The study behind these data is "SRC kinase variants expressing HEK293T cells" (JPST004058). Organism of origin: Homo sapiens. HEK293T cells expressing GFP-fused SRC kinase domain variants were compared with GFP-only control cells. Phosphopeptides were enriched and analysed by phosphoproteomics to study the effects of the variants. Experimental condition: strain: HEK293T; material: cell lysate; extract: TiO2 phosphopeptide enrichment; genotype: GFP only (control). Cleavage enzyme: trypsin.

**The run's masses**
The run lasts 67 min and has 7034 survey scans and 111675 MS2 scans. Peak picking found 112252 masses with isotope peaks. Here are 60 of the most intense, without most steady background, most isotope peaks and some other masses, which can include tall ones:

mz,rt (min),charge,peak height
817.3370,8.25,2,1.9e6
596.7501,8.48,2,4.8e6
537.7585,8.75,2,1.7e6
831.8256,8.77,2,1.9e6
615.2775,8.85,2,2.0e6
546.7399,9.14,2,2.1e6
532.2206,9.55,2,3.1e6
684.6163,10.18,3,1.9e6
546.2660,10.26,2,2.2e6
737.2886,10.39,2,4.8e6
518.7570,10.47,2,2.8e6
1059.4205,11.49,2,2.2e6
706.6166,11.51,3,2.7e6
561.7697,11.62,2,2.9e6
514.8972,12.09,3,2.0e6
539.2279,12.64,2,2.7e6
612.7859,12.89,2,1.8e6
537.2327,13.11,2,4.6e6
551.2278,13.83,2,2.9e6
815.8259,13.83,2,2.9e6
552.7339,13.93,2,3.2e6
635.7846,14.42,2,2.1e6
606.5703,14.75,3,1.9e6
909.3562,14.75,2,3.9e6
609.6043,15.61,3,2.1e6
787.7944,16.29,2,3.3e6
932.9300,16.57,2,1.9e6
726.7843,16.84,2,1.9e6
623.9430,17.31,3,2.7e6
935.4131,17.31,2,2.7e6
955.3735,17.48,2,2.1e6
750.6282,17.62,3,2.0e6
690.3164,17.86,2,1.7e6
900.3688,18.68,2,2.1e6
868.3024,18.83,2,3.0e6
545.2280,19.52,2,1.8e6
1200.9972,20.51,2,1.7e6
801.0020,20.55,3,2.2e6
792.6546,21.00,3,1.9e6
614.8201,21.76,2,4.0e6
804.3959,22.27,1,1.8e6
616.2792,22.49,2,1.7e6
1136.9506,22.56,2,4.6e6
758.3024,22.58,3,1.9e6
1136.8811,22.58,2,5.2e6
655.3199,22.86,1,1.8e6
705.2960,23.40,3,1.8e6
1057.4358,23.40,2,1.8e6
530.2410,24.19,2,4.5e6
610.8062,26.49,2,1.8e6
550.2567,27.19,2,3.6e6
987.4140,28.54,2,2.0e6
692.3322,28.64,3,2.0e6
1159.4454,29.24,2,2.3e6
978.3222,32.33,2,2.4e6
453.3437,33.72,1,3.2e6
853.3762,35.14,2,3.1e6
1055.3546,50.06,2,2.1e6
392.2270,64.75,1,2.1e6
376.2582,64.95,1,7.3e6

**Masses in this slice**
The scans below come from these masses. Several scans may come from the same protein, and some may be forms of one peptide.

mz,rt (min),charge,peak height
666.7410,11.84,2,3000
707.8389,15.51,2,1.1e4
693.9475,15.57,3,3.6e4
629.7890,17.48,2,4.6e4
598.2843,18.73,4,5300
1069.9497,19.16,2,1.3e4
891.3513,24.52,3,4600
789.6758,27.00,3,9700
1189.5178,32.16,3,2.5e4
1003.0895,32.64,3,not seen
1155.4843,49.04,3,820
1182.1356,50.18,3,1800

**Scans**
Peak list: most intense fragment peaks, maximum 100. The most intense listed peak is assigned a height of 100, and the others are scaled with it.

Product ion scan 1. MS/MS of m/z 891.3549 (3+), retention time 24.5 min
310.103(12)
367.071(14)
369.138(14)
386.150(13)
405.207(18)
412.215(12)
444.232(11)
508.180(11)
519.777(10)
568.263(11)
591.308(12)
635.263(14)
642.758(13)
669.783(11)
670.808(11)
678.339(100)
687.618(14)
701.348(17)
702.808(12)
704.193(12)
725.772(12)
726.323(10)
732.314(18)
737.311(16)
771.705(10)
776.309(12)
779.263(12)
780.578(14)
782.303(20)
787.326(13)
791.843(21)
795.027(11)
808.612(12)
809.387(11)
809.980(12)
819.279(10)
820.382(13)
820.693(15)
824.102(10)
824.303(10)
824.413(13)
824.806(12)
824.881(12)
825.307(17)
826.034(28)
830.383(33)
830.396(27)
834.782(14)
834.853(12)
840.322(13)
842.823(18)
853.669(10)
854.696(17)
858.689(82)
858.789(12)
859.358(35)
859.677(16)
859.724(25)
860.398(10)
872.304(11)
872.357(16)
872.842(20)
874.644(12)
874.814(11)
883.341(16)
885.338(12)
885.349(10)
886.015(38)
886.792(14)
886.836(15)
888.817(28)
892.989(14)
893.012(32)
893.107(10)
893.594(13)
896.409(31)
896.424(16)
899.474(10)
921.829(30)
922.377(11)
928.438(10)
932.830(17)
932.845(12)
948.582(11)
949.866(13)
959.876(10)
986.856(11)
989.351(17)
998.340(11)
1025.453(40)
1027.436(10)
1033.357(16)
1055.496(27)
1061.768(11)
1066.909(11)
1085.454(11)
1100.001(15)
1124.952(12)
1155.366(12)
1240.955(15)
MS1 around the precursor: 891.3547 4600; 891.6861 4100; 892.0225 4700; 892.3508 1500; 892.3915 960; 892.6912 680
Fragment matches:
m/z 405.207: y3 +ETR
m/z 591.308: y5 +SV
m/z 678.339: y6 +S
m/z 809.387: y7 +M
m/z 896.409: y8 +S
m/z 1025.453: y9 +E
m/z 725.772: y12++ +S(ph)EE
m/z 921.829: y15++ +PQS(ph)
m/z 701.348: b6
m/z 830.383: b7 +E
m/z 1055.496: b9 +PQ
m/z 824.303: b13++
m/z 888.817: b14++ +E
m/z 872.842: y15-H3PO4++
m/z 883.341: b15-H3PO4++
m/z 989.351: b16-NH3++
m/z 1240.955: b21-NH3++
m/z 858.689: precursor-H3PO4+++
m/z 885.349: precursor-H2O+++
m/z 824.806: b13++ isotope
m/z 825.307: b13++ 2nd isotope
Candidates, best first: {"SENLKEEPQS(ph)S(ph)EEESMSSVETR": "90%"}
Source protein: Chromodomain-helicase-DNA-binding protein 9 (CHD9, Q3L8U1)

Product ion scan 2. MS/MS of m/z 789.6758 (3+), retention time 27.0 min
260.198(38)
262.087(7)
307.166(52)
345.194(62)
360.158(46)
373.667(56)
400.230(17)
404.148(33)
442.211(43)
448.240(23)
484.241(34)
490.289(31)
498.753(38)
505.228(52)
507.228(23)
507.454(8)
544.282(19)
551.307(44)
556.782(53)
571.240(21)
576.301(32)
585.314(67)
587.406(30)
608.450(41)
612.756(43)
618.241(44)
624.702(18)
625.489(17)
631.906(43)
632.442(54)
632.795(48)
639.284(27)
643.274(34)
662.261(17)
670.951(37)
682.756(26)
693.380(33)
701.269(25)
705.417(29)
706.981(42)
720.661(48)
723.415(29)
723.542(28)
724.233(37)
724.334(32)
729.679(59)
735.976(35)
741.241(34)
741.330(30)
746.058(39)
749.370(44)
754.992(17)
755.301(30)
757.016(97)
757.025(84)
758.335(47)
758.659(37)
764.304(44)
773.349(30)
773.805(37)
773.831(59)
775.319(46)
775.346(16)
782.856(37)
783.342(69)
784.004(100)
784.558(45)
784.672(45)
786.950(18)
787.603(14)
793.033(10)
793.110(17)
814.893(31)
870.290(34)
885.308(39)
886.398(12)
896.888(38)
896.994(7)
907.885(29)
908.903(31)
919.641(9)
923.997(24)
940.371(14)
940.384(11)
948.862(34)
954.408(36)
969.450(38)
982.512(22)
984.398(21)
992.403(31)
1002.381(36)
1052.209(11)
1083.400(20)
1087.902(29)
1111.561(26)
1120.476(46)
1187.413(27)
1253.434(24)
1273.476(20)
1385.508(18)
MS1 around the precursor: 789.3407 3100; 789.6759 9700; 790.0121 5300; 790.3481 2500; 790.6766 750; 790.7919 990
Fragment matches:
m/z 260.198: y2 +LK
m/z 723.415: y6
m/z 982.512: y8 +QM
m/z 1111.561: y9 +E
m/z 749.370: y13++
m/z 741.241: b6
m/z 870.290: b7 +E
m/z 1385.508: b12
m/z 643.274: b6-H3PO4
m/z 773.831: b14-H3PO4++
m/z 757.016: precursor-H3PO4+++
m/z 784.004: precursor-NH3+++
Candidates, best first: {"KNES(ph)SDEISDAEQMPQHTLK": "55%", "KNESS(ph)DEISDAEQMPQHTLK": "30%"}
These differ only in where the modification sits.
Source protein: Chromodomain-helicase-DNA-binding protein 9 (CHD9, Q3L8U1)

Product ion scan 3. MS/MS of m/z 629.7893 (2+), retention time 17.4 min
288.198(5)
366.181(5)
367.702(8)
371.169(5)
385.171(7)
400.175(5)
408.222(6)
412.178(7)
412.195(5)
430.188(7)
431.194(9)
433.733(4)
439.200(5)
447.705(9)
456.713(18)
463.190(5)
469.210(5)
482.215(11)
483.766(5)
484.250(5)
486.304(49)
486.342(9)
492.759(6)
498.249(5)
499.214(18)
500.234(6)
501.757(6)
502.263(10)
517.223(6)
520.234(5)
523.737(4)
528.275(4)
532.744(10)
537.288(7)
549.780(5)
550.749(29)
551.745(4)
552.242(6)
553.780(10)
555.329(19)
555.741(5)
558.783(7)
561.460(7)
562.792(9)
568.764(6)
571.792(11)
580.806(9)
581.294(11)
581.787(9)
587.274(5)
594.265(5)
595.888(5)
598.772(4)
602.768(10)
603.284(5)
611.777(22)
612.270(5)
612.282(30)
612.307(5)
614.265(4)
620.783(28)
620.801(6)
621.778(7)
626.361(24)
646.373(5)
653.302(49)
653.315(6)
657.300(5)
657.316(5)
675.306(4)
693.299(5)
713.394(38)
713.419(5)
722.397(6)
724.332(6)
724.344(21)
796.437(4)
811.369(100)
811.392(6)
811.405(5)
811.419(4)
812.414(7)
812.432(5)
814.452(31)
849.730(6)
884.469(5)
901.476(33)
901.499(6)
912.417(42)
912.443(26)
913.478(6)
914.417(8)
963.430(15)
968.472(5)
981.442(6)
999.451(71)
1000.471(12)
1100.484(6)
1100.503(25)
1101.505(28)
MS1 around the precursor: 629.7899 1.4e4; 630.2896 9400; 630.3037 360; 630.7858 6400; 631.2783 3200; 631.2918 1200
Fragment matches:
m/z 288.198: y2 +LR
m/z 486.304: y4 +PT
m/z 653.302: y5 +S(ph)
m/z 724.344: y6 +A
m/z 811.369: y7 +S
m/z 912.417: y8 +T
m/z 456.713: y8++
m/z 999.451: y9 +S
m/z 500.234: y9++
m/z 1100.503: y10 +T
m/z 550.749: y10++
m/z 555.329: y5-H3PO4
m/z 626.361: y6-H3PO4
m/z 713.394: y7-H3PO4
m/z 447.705: y8-H2O++
m/z 901.476: y9-H3PO4
m/z 981.442: y9-H2O
m/z 537.288: y11-H3PO4++
m/z 430.188: b5-H2O
m/z 517.223: b6-H2O
m/z 580.806: precursor-H3PO4++
m/z 620.783: precursor-H2O++
m/z 1101.505: y10 isotope
Candidates, best first: {"SATSTSAS(ph)PTLR": "98%"}
Source protein: Auxilin (DNAJC6, O75061)

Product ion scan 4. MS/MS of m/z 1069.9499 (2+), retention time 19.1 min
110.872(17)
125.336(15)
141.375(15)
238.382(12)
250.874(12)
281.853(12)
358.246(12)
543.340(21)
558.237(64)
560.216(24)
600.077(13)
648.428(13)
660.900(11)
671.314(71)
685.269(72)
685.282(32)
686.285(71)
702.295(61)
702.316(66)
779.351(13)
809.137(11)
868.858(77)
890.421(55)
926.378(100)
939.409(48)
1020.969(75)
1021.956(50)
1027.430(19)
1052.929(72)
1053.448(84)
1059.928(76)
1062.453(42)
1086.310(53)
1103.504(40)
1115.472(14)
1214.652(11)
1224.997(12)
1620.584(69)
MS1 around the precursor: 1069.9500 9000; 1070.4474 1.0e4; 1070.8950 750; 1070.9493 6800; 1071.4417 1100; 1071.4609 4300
Fragment matches: -
Candidates, best first: none found

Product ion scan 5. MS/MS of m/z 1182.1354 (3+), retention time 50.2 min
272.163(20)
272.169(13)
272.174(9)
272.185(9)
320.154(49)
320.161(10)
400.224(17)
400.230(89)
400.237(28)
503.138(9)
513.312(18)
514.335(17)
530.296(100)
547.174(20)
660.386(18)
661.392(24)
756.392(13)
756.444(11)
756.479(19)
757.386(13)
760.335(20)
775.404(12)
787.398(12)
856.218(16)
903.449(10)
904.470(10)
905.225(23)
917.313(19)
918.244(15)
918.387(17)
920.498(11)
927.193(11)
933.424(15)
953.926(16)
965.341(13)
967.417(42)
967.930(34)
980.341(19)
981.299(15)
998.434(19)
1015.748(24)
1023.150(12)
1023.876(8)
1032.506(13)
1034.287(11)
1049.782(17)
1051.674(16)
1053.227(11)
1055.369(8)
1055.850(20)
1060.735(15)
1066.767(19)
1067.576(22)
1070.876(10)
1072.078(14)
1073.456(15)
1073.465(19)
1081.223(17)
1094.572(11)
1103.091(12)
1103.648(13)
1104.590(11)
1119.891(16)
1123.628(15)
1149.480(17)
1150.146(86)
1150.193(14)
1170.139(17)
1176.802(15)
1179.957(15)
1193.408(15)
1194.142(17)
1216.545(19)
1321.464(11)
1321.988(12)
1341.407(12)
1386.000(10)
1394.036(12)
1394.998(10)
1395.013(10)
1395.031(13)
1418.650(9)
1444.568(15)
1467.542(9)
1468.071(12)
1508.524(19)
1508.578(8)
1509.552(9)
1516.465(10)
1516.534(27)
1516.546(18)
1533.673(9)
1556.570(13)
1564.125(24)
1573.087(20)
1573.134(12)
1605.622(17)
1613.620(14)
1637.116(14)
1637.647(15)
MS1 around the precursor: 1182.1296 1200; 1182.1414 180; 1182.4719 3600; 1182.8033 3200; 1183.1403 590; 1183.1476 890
Fragment matches:
m/z 272.174: y2 +PR
m/z 400.230: y3 +Q
m/z 513.312: y4 +I
m/z 660.386: y5 +F
m/z 775.404: y6 +D
m/z 1321.464: y21++
m/z 1394.998: y22++ +F
m/z 320.161: b3 +TFA
m/z 530.296: b5 +PL
m/z 756.392: b7 +PE
m/z 903.449: b8 +F
m/z 1032.506: b9 +E
m/z 1418.650: b12 +QEE
m/z 1533.673: b13 +D
m/z 757.386: y6-H2O
m/z 1055.369: y17-NH3++
m/z 1119.891: y18-NH3++
m/z 1386.000: y22-H2O++
m/z 1564.125: y26-H3PO4++
m/z 1149.480: precursor-H3PO4+++
Candidates, best first: {"TFAPLPEFEQEEDDGEVT(ph)EDS(ph)DEDFIQPR": "90%"}
Source protein: E3 ubiquitin-protein ligase TRIM33 (TRIM33, Q9UPN9)

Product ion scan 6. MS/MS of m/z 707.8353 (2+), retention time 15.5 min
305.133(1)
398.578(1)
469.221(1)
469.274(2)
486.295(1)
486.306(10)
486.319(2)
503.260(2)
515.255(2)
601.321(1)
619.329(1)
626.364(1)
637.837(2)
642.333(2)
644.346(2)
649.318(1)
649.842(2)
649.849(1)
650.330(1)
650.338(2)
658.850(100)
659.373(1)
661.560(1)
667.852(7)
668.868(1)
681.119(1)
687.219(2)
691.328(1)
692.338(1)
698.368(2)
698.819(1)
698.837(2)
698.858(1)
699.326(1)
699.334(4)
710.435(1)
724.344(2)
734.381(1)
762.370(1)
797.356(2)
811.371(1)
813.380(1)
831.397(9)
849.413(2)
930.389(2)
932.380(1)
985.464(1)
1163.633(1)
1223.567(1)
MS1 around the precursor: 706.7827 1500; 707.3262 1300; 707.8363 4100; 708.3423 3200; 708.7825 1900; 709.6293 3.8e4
Against scan 3, the neutral mass is about 156.09 Da heavier. Recurring here: that scan's y4, y6 and y7.
Fragment matches:
m/z 486.306: y4
m/z 724.344: y6 +AS(ph)
m/z 811.371: y7 +S
m/z 503.260: b5
m/z 691.328: b7 +TS
m/z 762.370: b8 +A
m/z 469.274: y4-NH3
m/z 626.364: y6-H3PO4
m/z 831.397: b9-H3PO4
m/z 515.255: b11-H3PO4++
m/z 734.381: a8
m/z 658.850: precursor-H3PO4++
m/z 698.837: precursor-H2O++
m/z 699.326: precursor-NH3++
Candidates, best first: {"RSATSTSAS(ph)PTLR": "95%"}
Source protein: Auxilin (DNAJC6, O75061)

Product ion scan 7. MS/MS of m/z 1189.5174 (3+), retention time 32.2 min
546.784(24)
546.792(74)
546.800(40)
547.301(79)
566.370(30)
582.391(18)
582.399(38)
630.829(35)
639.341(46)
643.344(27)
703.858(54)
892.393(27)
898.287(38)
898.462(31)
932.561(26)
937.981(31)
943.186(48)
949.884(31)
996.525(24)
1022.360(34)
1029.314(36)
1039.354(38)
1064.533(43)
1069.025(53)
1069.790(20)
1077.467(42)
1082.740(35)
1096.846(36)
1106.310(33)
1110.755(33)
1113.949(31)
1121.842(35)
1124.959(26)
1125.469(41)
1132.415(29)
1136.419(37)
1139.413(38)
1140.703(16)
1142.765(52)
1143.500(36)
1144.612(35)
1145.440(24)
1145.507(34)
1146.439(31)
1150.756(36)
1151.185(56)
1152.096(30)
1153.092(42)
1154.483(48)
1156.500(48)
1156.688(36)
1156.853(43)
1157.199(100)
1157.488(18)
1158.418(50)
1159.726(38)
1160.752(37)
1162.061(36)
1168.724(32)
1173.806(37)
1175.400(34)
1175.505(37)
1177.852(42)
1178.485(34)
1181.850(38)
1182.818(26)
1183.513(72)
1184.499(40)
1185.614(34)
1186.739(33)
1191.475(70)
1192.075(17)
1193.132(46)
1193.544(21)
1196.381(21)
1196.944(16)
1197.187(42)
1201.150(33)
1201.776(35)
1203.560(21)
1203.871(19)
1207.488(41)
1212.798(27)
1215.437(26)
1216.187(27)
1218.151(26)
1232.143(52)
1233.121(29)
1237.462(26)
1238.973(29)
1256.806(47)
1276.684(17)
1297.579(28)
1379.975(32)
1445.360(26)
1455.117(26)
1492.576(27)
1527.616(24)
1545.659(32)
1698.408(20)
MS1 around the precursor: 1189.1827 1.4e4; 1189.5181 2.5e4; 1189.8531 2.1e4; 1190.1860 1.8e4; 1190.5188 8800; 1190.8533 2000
Fragment matches: -
Candidates, best first: no reliable match

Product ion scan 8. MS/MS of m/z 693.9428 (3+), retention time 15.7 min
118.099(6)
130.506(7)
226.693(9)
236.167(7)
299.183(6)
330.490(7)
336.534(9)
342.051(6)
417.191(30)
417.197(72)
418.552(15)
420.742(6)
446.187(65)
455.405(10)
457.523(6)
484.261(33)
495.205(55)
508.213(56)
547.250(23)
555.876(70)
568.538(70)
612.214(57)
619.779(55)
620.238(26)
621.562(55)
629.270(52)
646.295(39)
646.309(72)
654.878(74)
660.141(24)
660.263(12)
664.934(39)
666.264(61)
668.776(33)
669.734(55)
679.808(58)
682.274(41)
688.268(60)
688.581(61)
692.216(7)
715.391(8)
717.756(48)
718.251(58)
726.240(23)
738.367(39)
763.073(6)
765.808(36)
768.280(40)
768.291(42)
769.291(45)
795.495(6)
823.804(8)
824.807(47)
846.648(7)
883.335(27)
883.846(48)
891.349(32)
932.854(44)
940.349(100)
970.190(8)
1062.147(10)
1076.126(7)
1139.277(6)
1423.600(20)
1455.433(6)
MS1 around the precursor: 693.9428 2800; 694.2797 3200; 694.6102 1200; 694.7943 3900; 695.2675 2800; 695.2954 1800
Fragment matches:
m/z 612.214: y10++
m/z 717.756: y13++ +PGG
m/z 768.280: y14++ +T
m/z 940.349: y17++ +DTQ
m/z 664.934: y18+++ +I
m/z 417.197: b4
m/z 646.309: b6 +QT
m/z 620.238: y12-H3PO4++
m/z 668.776: y13-H3PO4++
m/z 823.804: y15-NH3++
m/z 891.349: y17-H3PO4++
m/z 629.270: b6-NH3
m/z 688.268: precursor-NH3+++
m/z 446.187: internal DTQT
Candidates, best first: {"SIDTQTPGGADRGSNNS(ph)S(ph)R": "40%", "SIDTQTPGGADRGS(ph)NNSS(ph)R": "25%", "SIDTQTPGGADRGS(ph)NNS(ph)SR": "25%"}
These differ only in where the modification sits.
Source protein: Protein FAM117B (FAM117B, Q6P1L5)

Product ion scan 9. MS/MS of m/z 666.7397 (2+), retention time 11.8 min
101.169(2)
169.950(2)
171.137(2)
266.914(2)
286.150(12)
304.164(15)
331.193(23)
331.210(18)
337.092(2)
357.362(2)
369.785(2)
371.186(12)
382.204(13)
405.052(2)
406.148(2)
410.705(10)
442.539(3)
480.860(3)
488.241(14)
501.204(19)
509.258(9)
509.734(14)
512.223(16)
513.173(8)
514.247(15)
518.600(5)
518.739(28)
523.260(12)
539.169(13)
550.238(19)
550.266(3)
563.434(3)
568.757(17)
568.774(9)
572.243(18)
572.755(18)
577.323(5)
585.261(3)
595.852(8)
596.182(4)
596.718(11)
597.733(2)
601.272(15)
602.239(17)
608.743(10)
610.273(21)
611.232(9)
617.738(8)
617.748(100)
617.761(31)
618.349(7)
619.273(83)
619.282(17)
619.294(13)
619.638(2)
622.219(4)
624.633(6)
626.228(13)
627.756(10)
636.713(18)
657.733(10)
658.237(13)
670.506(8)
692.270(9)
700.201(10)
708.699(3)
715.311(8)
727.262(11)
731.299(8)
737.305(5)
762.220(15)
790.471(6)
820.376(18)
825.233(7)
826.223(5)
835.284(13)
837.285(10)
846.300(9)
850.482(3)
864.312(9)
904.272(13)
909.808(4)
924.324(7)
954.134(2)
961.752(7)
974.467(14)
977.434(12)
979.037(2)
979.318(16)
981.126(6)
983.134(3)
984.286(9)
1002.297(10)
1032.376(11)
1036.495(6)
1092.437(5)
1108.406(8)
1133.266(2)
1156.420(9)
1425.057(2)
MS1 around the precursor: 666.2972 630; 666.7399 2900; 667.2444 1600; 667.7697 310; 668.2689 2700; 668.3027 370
Fragment matches:
m/z 658.237: y5
m/z 825.233: y6 +S(ph)
m/z 539.169: y8++ +DH
m/z 371.186: b4
m/z 835.284: b7 +HS(ph)C(cam)
m/z 727.262: y6-H3PO4
m/z 864.312: y7-H3PO4
m/z 979.318: y8-H3PO4
m/z 1092.437: y9-H3PO4
m/z 622.219: y10-H2O++
m/z 737.305: b7-H3PO4
m/z 617.748: precursor-H3PO4++
m/z 657.733: precursor-H2O++
Candidates, best first: {"AALDHS(ph)C(cam)SPS(ph)K": "45%", "AALDHS(ph)C(cam)S(ph)PSK": "30%", "AALDHSC(cam)S(ph)PS(ph)K": "20%"}
These differ only in where the modification sits.
Source protein: Kinesin-like protein KIF24 (KIF24, Q5T7B8)

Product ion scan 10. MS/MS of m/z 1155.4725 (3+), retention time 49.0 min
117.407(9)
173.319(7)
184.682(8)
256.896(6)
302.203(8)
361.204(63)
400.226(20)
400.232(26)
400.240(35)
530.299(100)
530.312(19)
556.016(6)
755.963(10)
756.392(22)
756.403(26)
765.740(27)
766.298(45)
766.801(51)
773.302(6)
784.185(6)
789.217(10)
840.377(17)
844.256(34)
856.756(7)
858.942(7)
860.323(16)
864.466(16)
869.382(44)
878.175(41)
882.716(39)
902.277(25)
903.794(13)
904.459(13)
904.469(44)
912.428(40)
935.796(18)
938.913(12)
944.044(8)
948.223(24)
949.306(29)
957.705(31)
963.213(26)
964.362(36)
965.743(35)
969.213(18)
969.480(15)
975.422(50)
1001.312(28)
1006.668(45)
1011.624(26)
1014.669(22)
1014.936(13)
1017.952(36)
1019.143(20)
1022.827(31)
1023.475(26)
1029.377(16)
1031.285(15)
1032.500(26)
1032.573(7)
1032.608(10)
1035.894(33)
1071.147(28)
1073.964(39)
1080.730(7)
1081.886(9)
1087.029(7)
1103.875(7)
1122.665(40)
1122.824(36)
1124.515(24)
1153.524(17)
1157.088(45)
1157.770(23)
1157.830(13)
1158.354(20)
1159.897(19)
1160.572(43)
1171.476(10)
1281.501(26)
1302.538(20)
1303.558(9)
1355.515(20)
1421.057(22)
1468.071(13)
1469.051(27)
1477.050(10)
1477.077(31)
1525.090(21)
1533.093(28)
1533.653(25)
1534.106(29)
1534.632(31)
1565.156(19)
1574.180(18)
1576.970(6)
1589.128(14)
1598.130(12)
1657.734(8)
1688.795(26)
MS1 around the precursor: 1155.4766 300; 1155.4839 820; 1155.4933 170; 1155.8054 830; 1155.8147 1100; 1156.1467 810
Against scan 5, the neutral mass is about 79.99 Da lighter. Recurring here: that scan's b5, b7, b9, b13 and y3.
Fragment matches:
m/z 400.232: y3 +QPR
m/z 904.459: y7
m/z 766.298: y12++
m/z 1281.501: y21++
m/z 1468.071: y24++ +PEF
m/z 530.299: b5
m/z 756.392: b7 +PE
m/z 1032.500: b9 +FE
m/z 1160.572: b10 +Q
m/z 1533.653: b13 +EED
m/z 1122.824: precursor-H3PO4+++
m/z 766.801: y12++ isotope
Candidates, best first: {"TFAPLPEFEQEEDDGEVTEDS(ph)DEDFIQPR": "55%", "TFAPLPEFEQEEDDGEVT(ph)EDSDEDFIQPR": "35%"}
These differ only in where the modification sits.
Source protein: E3 ubiquitin-protein ligase TRIM33 (TRIM33, Q9UPN9)

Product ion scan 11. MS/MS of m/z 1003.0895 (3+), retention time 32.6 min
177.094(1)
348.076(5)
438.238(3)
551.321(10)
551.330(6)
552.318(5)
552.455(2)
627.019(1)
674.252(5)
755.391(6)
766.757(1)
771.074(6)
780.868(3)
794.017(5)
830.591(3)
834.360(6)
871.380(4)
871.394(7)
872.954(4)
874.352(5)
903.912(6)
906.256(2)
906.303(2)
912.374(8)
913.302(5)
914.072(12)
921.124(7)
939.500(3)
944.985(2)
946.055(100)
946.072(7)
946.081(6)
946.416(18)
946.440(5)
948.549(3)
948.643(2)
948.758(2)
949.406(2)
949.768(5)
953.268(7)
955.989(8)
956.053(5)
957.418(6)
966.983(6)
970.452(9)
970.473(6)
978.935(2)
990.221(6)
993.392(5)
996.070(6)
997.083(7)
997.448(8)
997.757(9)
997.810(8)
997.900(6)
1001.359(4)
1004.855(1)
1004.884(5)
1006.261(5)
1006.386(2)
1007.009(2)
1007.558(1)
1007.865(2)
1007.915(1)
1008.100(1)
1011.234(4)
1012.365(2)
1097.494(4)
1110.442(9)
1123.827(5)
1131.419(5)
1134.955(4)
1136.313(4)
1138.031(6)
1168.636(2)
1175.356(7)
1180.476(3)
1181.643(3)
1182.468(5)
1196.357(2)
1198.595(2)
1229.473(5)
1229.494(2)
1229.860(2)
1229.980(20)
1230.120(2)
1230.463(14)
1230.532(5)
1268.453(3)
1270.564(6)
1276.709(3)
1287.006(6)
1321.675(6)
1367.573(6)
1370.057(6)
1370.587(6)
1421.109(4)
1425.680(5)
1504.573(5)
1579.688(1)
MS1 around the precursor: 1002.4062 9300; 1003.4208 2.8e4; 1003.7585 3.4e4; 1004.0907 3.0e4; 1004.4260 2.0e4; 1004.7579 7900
Fragment matches: -
Candidates, best first: no confident match

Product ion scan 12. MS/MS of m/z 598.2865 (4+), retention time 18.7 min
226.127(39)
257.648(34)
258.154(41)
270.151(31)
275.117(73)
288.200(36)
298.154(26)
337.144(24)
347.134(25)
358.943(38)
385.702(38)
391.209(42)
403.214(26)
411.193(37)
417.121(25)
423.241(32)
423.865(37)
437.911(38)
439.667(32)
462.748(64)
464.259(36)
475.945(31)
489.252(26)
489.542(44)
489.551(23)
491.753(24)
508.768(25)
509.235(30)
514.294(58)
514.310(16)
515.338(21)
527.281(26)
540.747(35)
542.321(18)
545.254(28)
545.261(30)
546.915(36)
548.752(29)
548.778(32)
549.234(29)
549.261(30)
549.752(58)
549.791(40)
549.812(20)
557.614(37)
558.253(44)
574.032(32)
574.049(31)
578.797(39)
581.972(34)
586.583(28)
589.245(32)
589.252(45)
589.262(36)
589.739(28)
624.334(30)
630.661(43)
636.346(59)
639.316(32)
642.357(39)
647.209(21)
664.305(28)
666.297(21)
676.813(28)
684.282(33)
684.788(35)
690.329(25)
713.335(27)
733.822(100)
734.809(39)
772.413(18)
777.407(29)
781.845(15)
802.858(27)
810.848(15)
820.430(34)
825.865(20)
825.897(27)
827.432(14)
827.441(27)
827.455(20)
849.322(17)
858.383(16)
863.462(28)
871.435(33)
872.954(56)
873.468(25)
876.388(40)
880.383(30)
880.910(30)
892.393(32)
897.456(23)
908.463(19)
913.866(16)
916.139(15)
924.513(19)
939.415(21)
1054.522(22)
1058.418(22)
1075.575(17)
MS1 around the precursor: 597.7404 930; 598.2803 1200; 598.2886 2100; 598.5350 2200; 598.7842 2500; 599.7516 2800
Fragment matches:
m/z 514.294: y5
m/z 257.648: y5++
m/z 642.357: y6 +Q
m/z 827.441: y8 +GQ
m/z 462.748: y9++ +P
m/z 581.972: y17+++
m/z 647.209: b4
m/z 1058.418: b8
m/z 684.282: b11++ +PPD
m/z 733.822: b12++ +V
m/z 489.551: b12+++
m/z 810.848: b14++ +PG
m/z 863.462: y17-H2O++
m/z 549.234: b4-H3PO4
m/z 275.117: b4-H3PO4++
m/z 825.897: b15-H3PO4++
m/z 684.788: b11++ isotope
Candidates, best first: {"RRS(ph)S(ph)PSARPPDVPGQQPQAAK": "80%", "RRSS(ph)PS(ph)ARPPDVPGQQPQAAK": "10%"}
These differ only in where the modification sits.
Source protein: E3 ubiquitin-protein ligase ZFP91 (ZFP91, Q96JP5)

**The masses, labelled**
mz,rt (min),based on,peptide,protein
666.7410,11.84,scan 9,AALDHS(ph)C(cam)SPS(ph)K (site uncertain),KIF24
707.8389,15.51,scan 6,RSATSTSAS(ph)PTLR,DNAJC6
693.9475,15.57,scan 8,SIDTQTPGGADRGSNNS(ph)S(ph)R (site uncertain),FAM117B
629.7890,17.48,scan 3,SATSTSAS(ph)PTLR,DNAJC6
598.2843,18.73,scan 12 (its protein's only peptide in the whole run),RRS(ph)S(ph)PSARPPDVPGQQPQAAK (site uncertain),ZFP91 (rests on one peptide)
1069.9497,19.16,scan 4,unlabelled,-
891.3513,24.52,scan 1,SENLKEEPQS(ph)S(ph)EEESMSSVETR,CHD9
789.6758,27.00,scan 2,KNES(ph)SDEISDAEQMPQHTLK (site uncertain),CHD9
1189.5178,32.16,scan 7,unlabelled,-
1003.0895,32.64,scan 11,unlabelled,-
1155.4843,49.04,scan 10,TFAPLPEFEQEEDDGEVTEDS(ph)DEDFIQPR (site uncertain),TRIM33
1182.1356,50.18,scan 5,TFAPLPEFEQEEDDGEVT(ph)EDS(ph)DEDFIQPR,TRIM33

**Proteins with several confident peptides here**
- Scans 1 and 2: 2 peptides of Chromodomain-helicase-DNA-binding protein 9 (CHD9, Q3L8U1). These scans cover residues 608-627 and 2049-2070 of its 2897 residues.
- Scans 3 and 6: 2 peptides of Auxilin (DNAJC6, O75061). These scans cover residues 562-574 of its 913 residues.